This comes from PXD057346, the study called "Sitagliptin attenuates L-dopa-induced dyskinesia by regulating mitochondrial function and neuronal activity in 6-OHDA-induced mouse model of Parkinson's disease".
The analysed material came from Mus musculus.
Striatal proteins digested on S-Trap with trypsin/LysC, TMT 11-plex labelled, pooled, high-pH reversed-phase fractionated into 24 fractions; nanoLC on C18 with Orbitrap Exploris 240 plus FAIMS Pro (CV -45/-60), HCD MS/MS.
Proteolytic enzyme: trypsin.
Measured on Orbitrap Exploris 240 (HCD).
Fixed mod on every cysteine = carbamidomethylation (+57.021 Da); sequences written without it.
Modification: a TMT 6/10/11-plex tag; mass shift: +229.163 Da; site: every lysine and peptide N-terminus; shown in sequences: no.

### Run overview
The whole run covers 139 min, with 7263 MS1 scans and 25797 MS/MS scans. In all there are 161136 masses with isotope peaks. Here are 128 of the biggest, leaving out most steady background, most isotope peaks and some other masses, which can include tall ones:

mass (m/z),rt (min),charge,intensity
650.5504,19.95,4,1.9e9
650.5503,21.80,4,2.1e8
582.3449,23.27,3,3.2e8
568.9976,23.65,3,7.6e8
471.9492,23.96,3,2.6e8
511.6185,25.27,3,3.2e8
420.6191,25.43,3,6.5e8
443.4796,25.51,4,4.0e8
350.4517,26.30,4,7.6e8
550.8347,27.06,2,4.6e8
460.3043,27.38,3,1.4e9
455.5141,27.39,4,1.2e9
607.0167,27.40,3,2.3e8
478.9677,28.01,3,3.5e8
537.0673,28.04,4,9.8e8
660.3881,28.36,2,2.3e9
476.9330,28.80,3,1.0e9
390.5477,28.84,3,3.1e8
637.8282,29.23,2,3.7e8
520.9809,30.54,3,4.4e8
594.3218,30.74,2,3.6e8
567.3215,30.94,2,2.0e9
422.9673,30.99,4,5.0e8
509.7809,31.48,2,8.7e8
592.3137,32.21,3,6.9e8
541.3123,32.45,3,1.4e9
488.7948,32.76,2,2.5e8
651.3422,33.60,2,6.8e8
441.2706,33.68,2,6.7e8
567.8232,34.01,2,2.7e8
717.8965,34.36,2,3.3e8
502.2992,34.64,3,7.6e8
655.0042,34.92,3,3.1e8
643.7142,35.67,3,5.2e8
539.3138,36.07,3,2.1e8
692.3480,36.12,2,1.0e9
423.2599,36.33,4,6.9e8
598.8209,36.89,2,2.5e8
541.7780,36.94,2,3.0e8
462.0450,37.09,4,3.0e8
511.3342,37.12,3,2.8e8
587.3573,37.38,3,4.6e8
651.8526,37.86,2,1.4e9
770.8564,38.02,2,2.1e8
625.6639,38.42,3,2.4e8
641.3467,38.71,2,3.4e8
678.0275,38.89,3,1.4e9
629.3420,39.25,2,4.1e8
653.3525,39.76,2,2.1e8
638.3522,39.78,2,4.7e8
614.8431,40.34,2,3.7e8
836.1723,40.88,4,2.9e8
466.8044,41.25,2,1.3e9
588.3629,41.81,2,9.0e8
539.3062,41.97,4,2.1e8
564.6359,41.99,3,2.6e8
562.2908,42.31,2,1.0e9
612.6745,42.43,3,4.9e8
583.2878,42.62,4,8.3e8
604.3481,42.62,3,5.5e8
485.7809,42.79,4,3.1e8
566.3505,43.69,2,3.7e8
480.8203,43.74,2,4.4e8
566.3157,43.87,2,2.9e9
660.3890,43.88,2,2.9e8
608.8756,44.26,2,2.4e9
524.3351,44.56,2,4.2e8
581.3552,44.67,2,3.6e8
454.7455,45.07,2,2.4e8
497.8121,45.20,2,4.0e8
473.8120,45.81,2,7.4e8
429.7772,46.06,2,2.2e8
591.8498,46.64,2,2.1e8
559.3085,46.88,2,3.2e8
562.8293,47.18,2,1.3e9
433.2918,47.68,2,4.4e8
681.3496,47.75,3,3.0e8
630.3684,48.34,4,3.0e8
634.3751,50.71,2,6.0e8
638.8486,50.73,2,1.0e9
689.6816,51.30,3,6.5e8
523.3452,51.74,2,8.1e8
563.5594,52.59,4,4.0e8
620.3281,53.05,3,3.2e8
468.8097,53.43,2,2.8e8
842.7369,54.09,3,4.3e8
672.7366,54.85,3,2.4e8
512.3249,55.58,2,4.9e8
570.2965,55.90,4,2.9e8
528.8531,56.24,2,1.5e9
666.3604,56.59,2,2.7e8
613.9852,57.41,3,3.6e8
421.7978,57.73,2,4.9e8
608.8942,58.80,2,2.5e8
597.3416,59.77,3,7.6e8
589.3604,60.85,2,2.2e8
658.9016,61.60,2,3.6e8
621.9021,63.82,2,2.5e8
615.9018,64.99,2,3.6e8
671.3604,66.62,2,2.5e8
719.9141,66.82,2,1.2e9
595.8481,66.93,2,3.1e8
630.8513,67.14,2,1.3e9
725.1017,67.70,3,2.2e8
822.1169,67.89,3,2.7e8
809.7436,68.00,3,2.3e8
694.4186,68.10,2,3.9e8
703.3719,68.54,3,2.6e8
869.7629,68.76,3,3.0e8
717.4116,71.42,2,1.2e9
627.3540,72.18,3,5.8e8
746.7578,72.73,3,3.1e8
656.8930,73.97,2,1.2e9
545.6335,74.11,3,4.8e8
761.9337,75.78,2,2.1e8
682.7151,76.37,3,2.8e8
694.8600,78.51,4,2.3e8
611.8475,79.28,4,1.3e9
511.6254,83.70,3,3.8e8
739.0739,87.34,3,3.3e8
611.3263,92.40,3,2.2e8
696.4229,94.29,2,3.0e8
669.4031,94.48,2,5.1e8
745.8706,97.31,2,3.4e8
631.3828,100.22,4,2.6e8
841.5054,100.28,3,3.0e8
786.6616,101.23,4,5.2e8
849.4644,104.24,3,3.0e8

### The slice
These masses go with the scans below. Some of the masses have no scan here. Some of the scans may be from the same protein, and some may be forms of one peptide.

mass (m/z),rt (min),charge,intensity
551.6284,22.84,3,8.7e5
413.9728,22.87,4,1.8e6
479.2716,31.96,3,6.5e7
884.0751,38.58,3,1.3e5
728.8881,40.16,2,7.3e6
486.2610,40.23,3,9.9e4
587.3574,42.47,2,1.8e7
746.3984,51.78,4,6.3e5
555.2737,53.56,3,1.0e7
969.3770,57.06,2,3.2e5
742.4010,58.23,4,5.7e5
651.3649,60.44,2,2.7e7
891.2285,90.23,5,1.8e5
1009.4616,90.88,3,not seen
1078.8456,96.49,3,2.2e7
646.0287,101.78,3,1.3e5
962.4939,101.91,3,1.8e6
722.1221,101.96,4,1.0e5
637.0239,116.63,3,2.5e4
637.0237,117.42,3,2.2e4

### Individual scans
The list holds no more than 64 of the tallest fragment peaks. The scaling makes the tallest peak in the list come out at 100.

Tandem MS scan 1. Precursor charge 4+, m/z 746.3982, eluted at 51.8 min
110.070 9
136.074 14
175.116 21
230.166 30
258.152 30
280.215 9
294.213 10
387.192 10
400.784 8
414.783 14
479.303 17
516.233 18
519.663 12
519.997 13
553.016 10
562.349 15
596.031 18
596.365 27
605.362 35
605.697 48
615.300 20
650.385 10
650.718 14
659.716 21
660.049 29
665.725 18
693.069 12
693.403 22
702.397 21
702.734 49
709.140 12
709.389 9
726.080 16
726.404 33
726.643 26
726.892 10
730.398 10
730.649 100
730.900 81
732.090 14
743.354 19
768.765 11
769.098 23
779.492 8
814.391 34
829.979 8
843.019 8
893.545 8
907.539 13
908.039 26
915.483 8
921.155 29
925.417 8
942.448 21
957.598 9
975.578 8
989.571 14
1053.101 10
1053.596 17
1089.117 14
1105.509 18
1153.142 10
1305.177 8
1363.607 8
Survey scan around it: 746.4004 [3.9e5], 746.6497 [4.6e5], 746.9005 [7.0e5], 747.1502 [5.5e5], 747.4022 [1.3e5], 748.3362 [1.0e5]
Peak labels:
175.116  y1 +R
294.213  b1^2 +K
414.783  b3^2 +LQ
957.598  b4 +E
479.303  b4^2
519.663  b7^3 +IKE
843.019  b8^2 +Q
562.349  b8^3
907.539  b9^2 +E
605.362  b9^3
659.716  b10^3 +Y
1053.101  b11^2 +Q
702.397  b11^3
726.080  b12^3 +A
768.765  b13^3 +Q
258.152  y2-CH4SO
387.192  y3-CH4SO
516.233  y4-CH4SO
615.300  y5-CH4SO
743.354  y6-CH4SO
814.391  y7-CH4SO
942.448  y8-CH4SO
1105.509  y9-CH4SO
730.398  parent-CH4SO^4
136.074  Y immonium
230.166  tag ion
519.997  b7^3 13C
605.697  b9^3 13C
660.049  b10^3 13C
702.734  b11^3 13C
769.098  b13^3 13C
908.039  b9^2 13C
1053.596  b11^2 13C
Sequence: KLQEIKEQEYQAQVEEM(ox)R
P(correct): 99%
Alternatives: none close
Protein: Citron Rho-interacting kinase (Cit, P49025)

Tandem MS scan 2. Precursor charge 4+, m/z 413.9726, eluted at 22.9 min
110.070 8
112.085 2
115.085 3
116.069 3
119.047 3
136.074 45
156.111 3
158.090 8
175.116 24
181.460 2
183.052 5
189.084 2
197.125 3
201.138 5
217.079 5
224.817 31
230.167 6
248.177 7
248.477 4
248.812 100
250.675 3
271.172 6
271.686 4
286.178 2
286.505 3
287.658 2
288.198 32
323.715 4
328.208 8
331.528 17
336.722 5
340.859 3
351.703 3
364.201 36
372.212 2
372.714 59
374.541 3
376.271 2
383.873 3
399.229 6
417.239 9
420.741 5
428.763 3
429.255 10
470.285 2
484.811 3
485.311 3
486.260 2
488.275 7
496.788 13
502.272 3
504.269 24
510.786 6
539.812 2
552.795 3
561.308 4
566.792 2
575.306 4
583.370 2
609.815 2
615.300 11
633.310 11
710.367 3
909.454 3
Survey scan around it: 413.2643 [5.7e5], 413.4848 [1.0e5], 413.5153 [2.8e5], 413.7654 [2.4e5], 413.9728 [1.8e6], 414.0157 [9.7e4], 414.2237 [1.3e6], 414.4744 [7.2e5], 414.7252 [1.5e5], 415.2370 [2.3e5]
Peak labels:
175.116  y1 +R
288.198  y2 +L
417.239  y3 +E
504.269  y4 +S
633.310  y5 +E
909.454  y7 +LY
271.686  b2^2 +RR
181.460  b2^3
372.714  b4^2 +SD
248.812  b4^3
429.255  b5^2 +L
286.505  b5^3
510.786  b6^2 +Y
340.859  b6^3
575.306  b7^2 +E
383.873  b7^3
158.090  y1-NH3
271.172  y2-NH3
399.229  y3-H2O
486.260  y4-H2O
615.300  y5-H2O
364.201  b4-NH3^2
420.741  b5-NH3^2
502.272  b6-NH3^2
566.792  b7-NH3^2
609.815  b8-H2O^2
189.084  internal ES-CO
217.079  internal ES
112.085  R-NH3 immonium
136.074  Y immonium
230.167  tag ion
Sequence: RRSDLYESELR
P(correct): 99%
Alternatives: none close
Protein: Citron Rho-interacting kinase (Cit, P49025)

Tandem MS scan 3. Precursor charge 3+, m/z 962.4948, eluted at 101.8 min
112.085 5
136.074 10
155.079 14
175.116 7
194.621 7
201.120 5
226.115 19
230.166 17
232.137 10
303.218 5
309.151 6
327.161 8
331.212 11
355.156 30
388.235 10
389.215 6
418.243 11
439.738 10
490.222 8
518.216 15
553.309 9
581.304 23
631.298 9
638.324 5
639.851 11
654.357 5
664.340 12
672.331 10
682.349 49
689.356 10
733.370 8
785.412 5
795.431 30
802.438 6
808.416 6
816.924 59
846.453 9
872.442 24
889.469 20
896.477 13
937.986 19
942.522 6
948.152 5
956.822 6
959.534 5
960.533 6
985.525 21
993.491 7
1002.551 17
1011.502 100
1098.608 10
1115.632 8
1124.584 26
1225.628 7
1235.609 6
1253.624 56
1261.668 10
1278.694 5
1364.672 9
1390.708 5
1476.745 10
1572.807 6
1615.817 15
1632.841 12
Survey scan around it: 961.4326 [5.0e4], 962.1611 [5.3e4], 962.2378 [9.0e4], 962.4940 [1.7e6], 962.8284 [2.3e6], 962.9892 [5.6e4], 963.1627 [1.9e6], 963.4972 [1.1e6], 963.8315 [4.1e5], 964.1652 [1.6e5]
Peak labels:
175.116  y1 +R
232.137  y2 +G
388.235  y3 +R
194.621  y3^2
689.356  y6 +TAE
802.438  y7 +I
889.469  y8 +S
1002.551  y9 +I
1115.632  y10 +I
1278.694  y11 +Y
639.851  y11^2
1632.841  y15
816.924  y15^2
937.986  y17^2 +LE
331.212  b1 +T
418.243  b2 +S
581.304  b3 +Y
682.349  b4 +T
795.431  b5 +L
896.477  b6 +T
1011.502  b7 +D
1124.584  b8 +L
1253.624  b9 +E
672.331  y6-NH3
785.412  y7-NH3
872.442  y8-NH3
985.525  y9-NH3
1098.608  y10-NH3
1261.668  y11-NH3
1390.708  y12-NH3
1615.817  y15-NH3
808.416  y15-NH3^2
664.340  b4-H2O
993.491  b7-H2O
1235.609  b9-H2O
303.218  a1
553.309  a3
654.357  a4
1225.628  a9
956.822  parent-NH3^3
155.079  internal PG
201.120  internal IS
226.115  internal PGA
355.156  internal EPGA
518.216  internal PGAEY
631.298  internal PGAEYI
112.085  R-NH3 immonium
136.074  Y immonium
230.166  tag ion
Sequence: TSYTLTDLEPGAEYIISITAERGR
P(correct): 99%
Alternatives: none close
Protein: Tenascin-R (Tnr, Q8BYI9)

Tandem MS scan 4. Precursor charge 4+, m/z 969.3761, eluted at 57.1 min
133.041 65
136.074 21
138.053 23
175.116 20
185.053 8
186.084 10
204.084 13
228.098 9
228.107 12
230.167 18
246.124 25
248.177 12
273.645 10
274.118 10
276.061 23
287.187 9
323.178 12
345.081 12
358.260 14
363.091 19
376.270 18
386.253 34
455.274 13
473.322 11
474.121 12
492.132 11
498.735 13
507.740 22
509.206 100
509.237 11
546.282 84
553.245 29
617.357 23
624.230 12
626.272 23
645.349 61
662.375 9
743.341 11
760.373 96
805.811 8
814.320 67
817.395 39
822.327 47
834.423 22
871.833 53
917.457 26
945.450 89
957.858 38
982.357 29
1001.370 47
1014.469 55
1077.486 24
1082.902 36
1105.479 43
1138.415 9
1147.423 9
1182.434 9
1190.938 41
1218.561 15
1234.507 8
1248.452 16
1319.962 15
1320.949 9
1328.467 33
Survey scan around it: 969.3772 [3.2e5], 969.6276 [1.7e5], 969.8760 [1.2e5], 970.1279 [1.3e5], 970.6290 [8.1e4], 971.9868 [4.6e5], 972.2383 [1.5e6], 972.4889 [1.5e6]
Peak labels:
175.116  y1 +R
509.206  y4 +CSS
624.230  y5 +D
822.327  y7 +PT
982.357  y8 +C
626.272  y10^2 +LR
814.320  y13^2 +CSE
871.833  y14^2 +D
957.858  y16^2 +GD
1001.370  y17^2 +S
1082.902  y18^2 +Y
1147.423  y19^2 +E
1190.938  y20^2 +S
1248.452  y21^2 +D
1328.467  y22^2 +C
287.187  b1 +G
386.253  b2 +V
546.282  b3 +C
645.349  b4 +V
760.373  b5 +D
817.395  b6 +G
945.450  b7 +Q
1105.479  b8 +C
1218.561  b9 +I
1234.507  y10-NH3
805.811  y13-NH3^2
1138.415  y19-H2O^2
1182.434  y20-NH3^2
1319.962  y22-NH3^2
358.260  a2
617.357  a4
917.457  a7
1077.486  a8
186.084  internal GQ
246.124  internal CI-CO
274.118  internal CI
276.061  internal CD
345.081  internal CDS-H2O
363.091  internal CDS
492.132  internal CDSE
133.041  C(cam) immonium
136.074  Y immonium
230.167  tag ion
Sequence: GVCVDGQCICDSEYSGDDCSELRCPTDCSSR picked at isotope +1
P(correct): 99%
Alternatives: none close
Protein: Tenascin-R (Tnr, Q8BYI9)

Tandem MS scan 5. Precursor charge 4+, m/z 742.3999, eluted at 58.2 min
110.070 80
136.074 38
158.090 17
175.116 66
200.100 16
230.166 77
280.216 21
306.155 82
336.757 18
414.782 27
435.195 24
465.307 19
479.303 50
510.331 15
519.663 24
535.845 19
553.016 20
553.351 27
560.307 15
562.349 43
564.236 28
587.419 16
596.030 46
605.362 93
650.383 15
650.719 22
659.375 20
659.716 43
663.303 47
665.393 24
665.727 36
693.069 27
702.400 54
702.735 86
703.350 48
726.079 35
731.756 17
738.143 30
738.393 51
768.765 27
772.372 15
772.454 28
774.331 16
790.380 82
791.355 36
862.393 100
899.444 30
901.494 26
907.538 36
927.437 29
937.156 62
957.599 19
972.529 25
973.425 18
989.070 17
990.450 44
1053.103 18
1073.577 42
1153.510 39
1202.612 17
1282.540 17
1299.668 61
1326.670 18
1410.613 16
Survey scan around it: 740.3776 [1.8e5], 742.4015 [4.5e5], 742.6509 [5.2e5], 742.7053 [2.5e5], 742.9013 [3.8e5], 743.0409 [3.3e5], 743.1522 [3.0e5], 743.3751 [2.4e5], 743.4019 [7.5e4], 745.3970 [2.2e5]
Against scan 1, this peptide measures about 15.99 Da lighter. Recurring here: scan 1's b9^2, b9^3, b10^3, b11^2, b11^3, b12^3, b13^3 and y1.
Peak labels:
175.116  y1 +R
306.155  y2 +M
435.195  y3 +E
564.236  y4 +E
663.303  y5 +V
791.355  y6 +Q
862.393  y7 +A
990.450  y8 +Q
1153.510  y9 +Y
1410.613  y11 +QE
587.419  b1 +K
414.782  b3^2 +LQ
957.599  b4 +E
479.303  b4^2
535.845  b5^2 +I
519.663  b7^3 +KE
562.349  b8^3 +Q
907.538  b9^2 +E
605.362  b9^3
989.070  b10^2 +Y
659.716  b10^3
1053.103  b11^2 +Q
702.400  b11^3
726.079  b12^3 +A
768.765  b13^3 +Q
158.090  y1-NH3
774.331  y6-NH3
973.425  y8-NH3
738.143  parent-NH3^4
200.100  internal QA
136.074  Y immonium
230.166  tag ion
702.735  b11^3 13C
738.393  parent-NH3^4 13C
Sequence: KLQEIKEQEYQAQVEEMR
P(correct): 99%
Alternatives: none close
Protein: Citron Rho-interacting kinase (Cit, P49025)

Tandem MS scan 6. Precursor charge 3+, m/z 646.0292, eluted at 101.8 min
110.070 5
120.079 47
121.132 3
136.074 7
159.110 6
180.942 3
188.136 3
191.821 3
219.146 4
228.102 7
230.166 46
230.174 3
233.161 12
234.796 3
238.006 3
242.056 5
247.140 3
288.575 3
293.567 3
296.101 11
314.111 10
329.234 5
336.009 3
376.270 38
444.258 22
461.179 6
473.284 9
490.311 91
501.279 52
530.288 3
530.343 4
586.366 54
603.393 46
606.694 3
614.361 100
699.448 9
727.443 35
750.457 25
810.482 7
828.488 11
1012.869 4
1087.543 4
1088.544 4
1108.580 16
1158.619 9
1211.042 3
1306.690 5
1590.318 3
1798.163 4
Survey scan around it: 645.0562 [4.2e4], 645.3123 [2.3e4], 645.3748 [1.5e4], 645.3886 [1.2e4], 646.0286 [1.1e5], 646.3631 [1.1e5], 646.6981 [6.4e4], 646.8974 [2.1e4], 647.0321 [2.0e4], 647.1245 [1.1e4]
Peak labels: nothing assigned
Sequence: unknown

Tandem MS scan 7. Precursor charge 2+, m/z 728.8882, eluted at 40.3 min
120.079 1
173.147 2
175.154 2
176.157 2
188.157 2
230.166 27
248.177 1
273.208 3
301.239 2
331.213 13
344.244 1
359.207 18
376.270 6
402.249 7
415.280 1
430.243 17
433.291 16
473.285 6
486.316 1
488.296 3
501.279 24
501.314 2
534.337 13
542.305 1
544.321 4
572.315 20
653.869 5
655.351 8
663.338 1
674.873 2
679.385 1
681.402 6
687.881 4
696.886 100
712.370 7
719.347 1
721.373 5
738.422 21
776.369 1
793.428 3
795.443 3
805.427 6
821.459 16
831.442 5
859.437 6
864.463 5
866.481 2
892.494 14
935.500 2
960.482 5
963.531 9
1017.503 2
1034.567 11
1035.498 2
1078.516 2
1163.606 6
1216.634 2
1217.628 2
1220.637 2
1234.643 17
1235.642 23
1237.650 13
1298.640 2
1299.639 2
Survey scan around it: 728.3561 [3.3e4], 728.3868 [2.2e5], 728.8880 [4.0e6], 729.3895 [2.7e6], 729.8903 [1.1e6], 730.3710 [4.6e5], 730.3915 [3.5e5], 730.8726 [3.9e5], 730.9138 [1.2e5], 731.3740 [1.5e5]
Peak labels:
376.270  y1 +K
433.291  y2 +G
534.337  y3 +T
681.402  y4 +F
738.422  y5 +G
359.207  b1 +E
430.243  b2 +A
501.279  b3 +A
572.315  b4 +A
719.347  b5 +M(ox)
776.369  b6 +G
415.280  y2-H2O
821.459  y6-CH4SO
892.494  y7-CH4SO
963.531  y8-CH4SO
1034.567  y9-CH4SO
655.351  b5-CH4SO
712.370  b6-CH4SO
859.437  b7-CH4SO
960.482  b8-CH4SO
1017.503  b9-CH4SO
331.213  a1
402.249  a2
473.285  a3
544.321  a4
696.886  parent-CH4SO^2
120.079  F immonium
230.166  tag ion
Sequence: EAAAM(ox)GFTGK
P(correct): 99%
Alternatives: none close
Protein: Citramalyl-CoA lyase, mitochondrial (Clybl, Q8R4N0)

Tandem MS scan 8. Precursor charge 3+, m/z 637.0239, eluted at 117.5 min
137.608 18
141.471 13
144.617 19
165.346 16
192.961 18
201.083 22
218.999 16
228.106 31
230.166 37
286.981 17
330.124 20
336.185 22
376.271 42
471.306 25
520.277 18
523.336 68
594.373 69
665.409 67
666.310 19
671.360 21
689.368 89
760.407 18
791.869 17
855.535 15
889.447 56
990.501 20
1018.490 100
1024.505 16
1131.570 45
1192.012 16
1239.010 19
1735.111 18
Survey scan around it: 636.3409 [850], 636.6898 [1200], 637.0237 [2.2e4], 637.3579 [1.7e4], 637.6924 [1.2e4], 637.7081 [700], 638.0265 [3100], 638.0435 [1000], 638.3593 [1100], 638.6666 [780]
Peak labels:
376.271  y1 +K
523.336  y2 +F
594.373  y3 +A
665.409  y4 +A
471.306  b2 +IQ
689.368  b3 +W(diox)
760.407  b4 +A
889.447  b5 +E
1018.490  b6 +E
1131.570  b7 +L
671.360  b3-H2O
201.083  internal AE
330.124  internal AEE
230.166  tag ion
Sequence: IQW(diox)AEELIAAFK
P(correct): 90%
Alternatives: none close
Protein: Citramalyl-CoA lyase, mitochondrial (Clybl, Q8R4N0)

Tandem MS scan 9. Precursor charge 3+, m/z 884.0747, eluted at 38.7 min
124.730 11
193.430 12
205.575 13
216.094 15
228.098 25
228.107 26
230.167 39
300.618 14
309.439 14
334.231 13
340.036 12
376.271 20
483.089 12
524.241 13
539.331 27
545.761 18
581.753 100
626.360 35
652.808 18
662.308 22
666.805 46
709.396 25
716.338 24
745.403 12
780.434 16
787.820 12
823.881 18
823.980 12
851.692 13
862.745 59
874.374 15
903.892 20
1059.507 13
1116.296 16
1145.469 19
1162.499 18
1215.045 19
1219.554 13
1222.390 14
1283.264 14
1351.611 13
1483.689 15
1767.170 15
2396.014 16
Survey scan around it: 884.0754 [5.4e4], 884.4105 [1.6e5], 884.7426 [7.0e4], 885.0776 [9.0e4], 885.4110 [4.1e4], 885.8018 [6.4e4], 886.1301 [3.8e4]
Peak labels:
376.271  y1 +K
539.331  y2 +Y
626.360  y3 +S
1219.554  y8
662.308  b4
524.241  b7^2 +RDN
1162.499  b8 +D
581.753  b8^2
666.805  b10^2 +VA
716.338  b11^2 +V
823.881  b13^2 +TN
903.892  b14^2 +C
709.396  y4-CH4SO
780.434  y5-CH4SO
1145.469  b8-NH3
862.745  parent-CH4SO^3
230.167  tag ion
Sequence: STEDRDNDVAVTNCAM(ox)SYK
P(correct): 99%
Alternatives: none close
Protein: Tenascin-R (Tnr, Q8BYI9)

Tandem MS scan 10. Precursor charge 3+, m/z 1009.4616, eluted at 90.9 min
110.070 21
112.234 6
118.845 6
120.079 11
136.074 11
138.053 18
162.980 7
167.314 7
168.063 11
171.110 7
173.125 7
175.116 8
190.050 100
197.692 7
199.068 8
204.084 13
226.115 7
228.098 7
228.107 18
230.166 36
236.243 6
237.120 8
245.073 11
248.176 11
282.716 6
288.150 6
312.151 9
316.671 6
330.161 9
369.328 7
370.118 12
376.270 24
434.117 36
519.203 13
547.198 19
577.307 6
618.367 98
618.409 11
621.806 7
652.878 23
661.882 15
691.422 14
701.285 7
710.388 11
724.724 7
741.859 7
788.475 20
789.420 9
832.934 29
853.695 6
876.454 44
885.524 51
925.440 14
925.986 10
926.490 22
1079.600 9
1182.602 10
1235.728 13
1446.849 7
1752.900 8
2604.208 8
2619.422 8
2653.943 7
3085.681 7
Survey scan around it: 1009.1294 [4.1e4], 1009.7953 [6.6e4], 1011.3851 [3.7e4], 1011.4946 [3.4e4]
Peak labels: nothing assigned
Sequence: not identified

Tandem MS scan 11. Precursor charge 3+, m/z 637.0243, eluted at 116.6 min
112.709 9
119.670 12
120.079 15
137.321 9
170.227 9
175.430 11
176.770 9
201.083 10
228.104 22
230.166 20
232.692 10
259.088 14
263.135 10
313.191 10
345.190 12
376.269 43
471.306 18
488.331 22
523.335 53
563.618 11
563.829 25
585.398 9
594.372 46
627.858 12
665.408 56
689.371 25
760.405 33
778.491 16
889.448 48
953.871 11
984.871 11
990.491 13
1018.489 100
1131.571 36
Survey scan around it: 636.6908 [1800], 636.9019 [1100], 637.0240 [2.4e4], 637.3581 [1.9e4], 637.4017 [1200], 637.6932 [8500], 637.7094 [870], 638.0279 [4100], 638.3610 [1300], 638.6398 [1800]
Same precursor as scan 8. Recurring here: scan 8's b4, b5, b6, b7, y1, y2, y3 and y4.
Peak labels:
376.269  y1 +K
523.335  y2 +F
594.372  y3 +A
665.408  y4 +A
778.491  y5 +I
471.306  b2 +IQ
689.371  b3 +W(diox)
760.405  b4 +A
889.448  b5 +E
1018.489  b6 +E
1131.571  b7 +L
990.491  a6
201.083  internal AE
259.088  internal EE
120.079  F immonium
230.166  tag ion
Sequence: IQW(diox)AEELIAAFK
P(correct): 90%
Alternatives: none close
Protein: Citramalyl-CoA lyase, mitochondrial (Clybl, Q8R4N0)

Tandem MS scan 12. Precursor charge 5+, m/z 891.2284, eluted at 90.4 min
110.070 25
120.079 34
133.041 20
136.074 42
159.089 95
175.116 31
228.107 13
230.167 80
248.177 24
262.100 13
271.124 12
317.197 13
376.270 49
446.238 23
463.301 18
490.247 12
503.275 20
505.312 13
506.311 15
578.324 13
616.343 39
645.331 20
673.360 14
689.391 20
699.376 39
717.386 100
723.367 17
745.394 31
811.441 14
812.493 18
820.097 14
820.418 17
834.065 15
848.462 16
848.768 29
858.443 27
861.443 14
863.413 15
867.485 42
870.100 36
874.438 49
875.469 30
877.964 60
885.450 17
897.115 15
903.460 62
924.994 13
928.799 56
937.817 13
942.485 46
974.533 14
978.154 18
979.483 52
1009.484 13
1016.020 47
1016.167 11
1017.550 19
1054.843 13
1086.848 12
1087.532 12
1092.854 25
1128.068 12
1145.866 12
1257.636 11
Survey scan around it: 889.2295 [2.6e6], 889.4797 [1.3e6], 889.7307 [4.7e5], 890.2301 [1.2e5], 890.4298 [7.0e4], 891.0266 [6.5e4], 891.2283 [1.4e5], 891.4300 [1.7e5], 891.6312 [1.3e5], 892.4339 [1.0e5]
Peak labels:
175.116  y1 +R
979.483  y8
490.247  y8^2
867.485  y14^2
924.994  y15^2 +D
974.533  y16^2 +V
928.799  y23^3
1145.866  y28^3
446.238  b2 +TD
616.343  b4 +LG
717.386  b5 +T
903.460  b6 +W
699.376  b5-H2O
885.450  b6-H2O
689.391  a5
875.469  a6
110.070  H immonium
120.079  F immonium
133.041  C(cam) immonium
136.074  Y immonium
159.089  W immonium
230.167  tag ion
Sequence: TDLGTWLCDDNFPDDESRHVDLGGGLKPPGYYVQR picked at isotope +1
P(correct): 80%
Alternatives: TDLGTWLCDDN(deam)FPDDESRHVDLGGGLKPPGYYVQR (prob. 10%)
Protein: E3 ubiquitin-protein ligase HECTD1 (Hectd1, Q69ZR2)

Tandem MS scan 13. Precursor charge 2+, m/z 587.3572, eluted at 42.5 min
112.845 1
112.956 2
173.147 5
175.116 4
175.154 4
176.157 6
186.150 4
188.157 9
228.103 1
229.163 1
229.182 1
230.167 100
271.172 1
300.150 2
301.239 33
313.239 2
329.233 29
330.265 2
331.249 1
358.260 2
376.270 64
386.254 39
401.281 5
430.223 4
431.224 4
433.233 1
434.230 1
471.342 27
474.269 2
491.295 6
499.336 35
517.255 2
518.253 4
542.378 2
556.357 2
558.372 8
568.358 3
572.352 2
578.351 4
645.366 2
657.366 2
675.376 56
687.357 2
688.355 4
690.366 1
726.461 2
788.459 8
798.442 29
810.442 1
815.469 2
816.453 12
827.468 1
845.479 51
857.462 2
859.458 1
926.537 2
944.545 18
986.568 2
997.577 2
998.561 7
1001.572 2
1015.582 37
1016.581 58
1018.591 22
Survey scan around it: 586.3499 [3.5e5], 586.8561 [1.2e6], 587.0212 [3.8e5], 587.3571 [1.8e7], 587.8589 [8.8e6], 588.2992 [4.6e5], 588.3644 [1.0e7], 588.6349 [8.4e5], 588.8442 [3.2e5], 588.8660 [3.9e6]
Peak labels:
376.270  y1 +K
491.295  y2 +D
675.376  y4 +SP
788.459  y5 +I
845.479  y6 +G
329.233  b1 +V
386.254  b2 +G
499.336  b3 +I
798.442  b6 +SPD
474.269  y2-NH3
657.366  y4-H2O
827.468  y6-H2O
568.358  b4-H2O
301.239  a1
358.260  a2
471.342  a3
578.351  parent-H2O^2
230.167  tag ion
Sequence: VGISPDK
P(correct): 98%
Alternatives: none close
Protein: Glycine--tRNA ligase (Gars1, Q9CZD3)

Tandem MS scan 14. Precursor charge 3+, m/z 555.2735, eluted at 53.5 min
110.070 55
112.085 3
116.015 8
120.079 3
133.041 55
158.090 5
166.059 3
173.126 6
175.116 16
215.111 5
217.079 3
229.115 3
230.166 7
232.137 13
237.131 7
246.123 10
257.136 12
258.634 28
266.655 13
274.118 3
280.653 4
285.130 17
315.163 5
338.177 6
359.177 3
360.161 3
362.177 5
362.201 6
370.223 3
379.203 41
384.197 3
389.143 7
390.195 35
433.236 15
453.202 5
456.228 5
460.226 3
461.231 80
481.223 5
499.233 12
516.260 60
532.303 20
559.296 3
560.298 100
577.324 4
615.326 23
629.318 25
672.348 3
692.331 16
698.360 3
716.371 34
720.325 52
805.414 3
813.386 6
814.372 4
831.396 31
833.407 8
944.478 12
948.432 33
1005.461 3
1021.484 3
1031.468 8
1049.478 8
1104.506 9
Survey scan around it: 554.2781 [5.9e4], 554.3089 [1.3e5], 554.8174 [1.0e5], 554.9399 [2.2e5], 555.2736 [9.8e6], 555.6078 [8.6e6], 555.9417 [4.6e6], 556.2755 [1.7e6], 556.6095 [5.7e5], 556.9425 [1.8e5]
Peak labels:
175.116  y1 +R
232.137  y2 +G
379.203  y3 +F
516.260  y4 +H
258.634  y4^2
615.326  y5 +V
716.371  y6 +T
831.396  y7 +D
944.478  y8 +L
1104.506  y9 +C
390.195  b1 +C
461.231  b2 +A
560.298  b3 +V
720.325  b4 +C
833.407  b5 +L
948.432  b6 +D
1049.478  b7 +T
158.090  y1-NH3
215.111  y2-NH3
362.177  y3-NH3
499.233  y4-NH3
698.360  y6-H2O
813.386  y7-H2O
814.372  y7-NH3
1031.468  b7-H2O
362.201  a1
433.236  a2
532.303  a3
692.331  a4
805.414  a5
1021.484  a7
217.079  internal DT
229.115  internal LD
237.131  internal VH
246.123  internal CL-CO
257.136  internal HF-CO
274.118  internal CL
285.130  internal HF
338.177  internal TVH
384.197  internal VHF
389.143  internal CLD
453.202  internal DTVH
110.070  H immonium
112.085  R-NH3 immonium
120.079  F immonium
133.041  C(cam) immonium
230.166  tag ion
Sequence: CAVCLDTVHFGR
P(correct): 99%
Alternatives: none close
Protein: Citron Rho-interacting kinase (Cit, P49025)

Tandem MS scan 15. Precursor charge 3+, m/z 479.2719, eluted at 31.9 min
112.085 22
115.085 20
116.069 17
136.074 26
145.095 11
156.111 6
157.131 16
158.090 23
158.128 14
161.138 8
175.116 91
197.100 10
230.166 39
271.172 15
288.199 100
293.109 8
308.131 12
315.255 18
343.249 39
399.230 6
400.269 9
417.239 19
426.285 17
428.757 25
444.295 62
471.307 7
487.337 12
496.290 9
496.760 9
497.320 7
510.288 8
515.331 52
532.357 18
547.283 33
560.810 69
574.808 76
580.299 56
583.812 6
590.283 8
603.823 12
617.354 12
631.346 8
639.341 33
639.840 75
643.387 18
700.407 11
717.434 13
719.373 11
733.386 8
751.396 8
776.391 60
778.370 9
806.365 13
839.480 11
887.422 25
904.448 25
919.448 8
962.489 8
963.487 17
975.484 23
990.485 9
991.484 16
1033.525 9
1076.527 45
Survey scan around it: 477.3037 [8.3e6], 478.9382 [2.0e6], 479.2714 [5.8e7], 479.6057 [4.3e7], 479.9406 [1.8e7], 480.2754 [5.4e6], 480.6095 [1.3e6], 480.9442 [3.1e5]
Peak labels:
175.116  y1 +R
288.199  y2 +L
417.239  y3 +E
580.299  y4 +Y
496.760  y8^2
547.283  y9^2 +T
343.249  b1 +I
444.295  b2 +T
515.331  b3 +A
643.387  b4 +Q
700.407  b5 +G
428.757  b6^2 +R
510.288  b7^2 +Y
574.808  b8^2 +E
631.346  b9^2 +L
158.090  y1-NH3
271.172  y2-NH3
399.230  y3-H2O
719.373  y5-NH3
776.391  y6-NH3
904.448  y7-NH3
975.484  y8-NH3
1076.527  y9-NH3
426.285  b2-H2O
497.320  b3-H2O
839.480  b6-NH3
315.255  a1
487.337  a3
293.109  internal YE
112.085  R-NH3 immonium
136.074  Y immonium
230.166  tag ion
Sequence: ITAQGRYELR
P(correct): 99%
Alternatives: none close
Protein: Tenascin-R (Tnr, Q8BYI9)

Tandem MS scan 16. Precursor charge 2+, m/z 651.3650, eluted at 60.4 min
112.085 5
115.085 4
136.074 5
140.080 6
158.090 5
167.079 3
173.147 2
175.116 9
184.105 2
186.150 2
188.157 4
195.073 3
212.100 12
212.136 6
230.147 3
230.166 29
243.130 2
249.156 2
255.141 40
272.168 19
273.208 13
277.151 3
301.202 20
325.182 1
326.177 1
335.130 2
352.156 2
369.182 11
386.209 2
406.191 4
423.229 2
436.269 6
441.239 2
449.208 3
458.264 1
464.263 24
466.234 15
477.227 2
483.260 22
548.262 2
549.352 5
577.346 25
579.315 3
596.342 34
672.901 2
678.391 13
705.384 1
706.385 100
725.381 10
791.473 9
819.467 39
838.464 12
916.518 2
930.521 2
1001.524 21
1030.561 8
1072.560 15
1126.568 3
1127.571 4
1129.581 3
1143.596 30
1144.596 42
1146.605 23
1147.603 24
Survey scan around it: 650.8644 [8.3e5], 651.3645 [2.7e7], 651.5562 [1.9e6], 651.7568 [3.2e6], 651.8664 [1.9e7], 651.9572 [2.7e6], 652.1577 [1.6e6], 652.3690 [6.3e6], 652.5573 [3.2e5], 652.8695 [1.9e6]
Peak labels:
175.116  y1 +R
272.168  y2 +P
386.209  y3 +N
483.260  y4 +P
596.342  y5 +I
725.381  y6 +E
838.464  y7 +L
1001.524  y8 +Y
301.202  b1 +A
464.263  b2 +Y
577.346  b3 +L
706.385  b4 +E
819.467  b5 +I
916.518  b6 +P
1030.561  b7 +N
158.090  y1-NH3
255.141  y2-NH3
369.182  y3-NH3
466.234  y4-NH3
579.315  y5-NH3
273.208  a1
436.269  a2
549.352  a3
678.391  a4
791.473  a5
184.105  internal PN-CO
212.100  internal PN
243.130  internal LE
249.156  internal YL-CO
277.151  internal YL
325.182  internal IPN
406.191  internal YLE
112.085  R-NH3 immonium
136.074  Y immonium
230.166  tag ion
Sequence: AYLEIPNPR
P(correct): 99%
Alternatives: none close
Protein: Citron Rho-interacting kinase (Cit, P49025)

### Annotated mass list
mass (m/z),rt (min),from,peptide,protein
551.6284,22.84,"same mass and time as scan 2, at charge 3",RRSDLYESELR,Cit
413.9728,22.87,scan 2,RRSDLYESELR,Cit
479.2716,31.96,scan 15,ITAQGRYELR,Tnr
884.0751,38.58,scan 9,STEDRDNDVAVTNCAM(ox)SYK,Tnr
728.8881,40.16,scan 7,EAAAM(ox)GFTGK,Clybl
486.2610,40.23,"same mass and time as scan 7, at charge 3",EAAAM(ox)GFTGK,Clybl
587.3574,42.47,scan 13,VGISPDK,Gars1
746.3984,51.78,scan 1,KLQEIKEQEYQAQVEEM(ox)R,Cit
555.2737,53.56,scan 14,CAVCLDTVHFGR,Cit
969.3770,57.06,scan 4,GVCVDGQCICDSEYSGDDCSELRCPTDCSSR picked at isotope +1,Tnr
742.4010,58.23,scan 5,KLQEIKEQEYQAQVEEMR,Cit
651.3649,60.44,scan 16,AYLEIPNPR,Cit
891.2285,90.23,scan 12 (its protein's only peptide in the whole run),TDLGTWLCDDNFPDDESRHVDLGGGLKPPGYYVQR picked at isotope +1 (uncertain),Hectd1 (rests on one peptide)
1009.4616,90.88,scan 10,unknown,-
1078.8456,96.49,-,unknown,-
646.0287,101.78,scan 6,unknown,-
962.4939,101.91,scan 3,TSYTLTDLEPGAEYIISITAERGR,Tnr
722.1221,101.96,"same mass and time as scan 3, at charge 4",TSYTLTDLEPGAEYIISITAERGR,Tnr
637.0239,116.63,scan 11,IQW(diox)AEELIAAFK,Clybl
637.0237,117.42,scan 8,IQW(diox)AEELIAAFK,Clybl

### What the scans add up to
- Scans 1, 2, 5, 14 and 16: 4 peptides of Citron Rho-interacting kinase (Cit, P49025). These scans cover residues 547-564, 579-589, 1402-1413 and 1890-1898 of its 2055 residues.
- Scans 3, 4, 9 and 15: 4 peptides of Tenascin-R (Tnr, Q8BYI9). These scans cover residues 212-242, 737-760, 1218-1227 and 1277-1295 of its 1358 residues.
- Scans 7, 8 and 11: 2 peptides of Citramalyl-CoA lyase, mitochondrial (Clybl, Q8R4N0). These scans cover residues 258-267 and 289-300 of its 338 residues.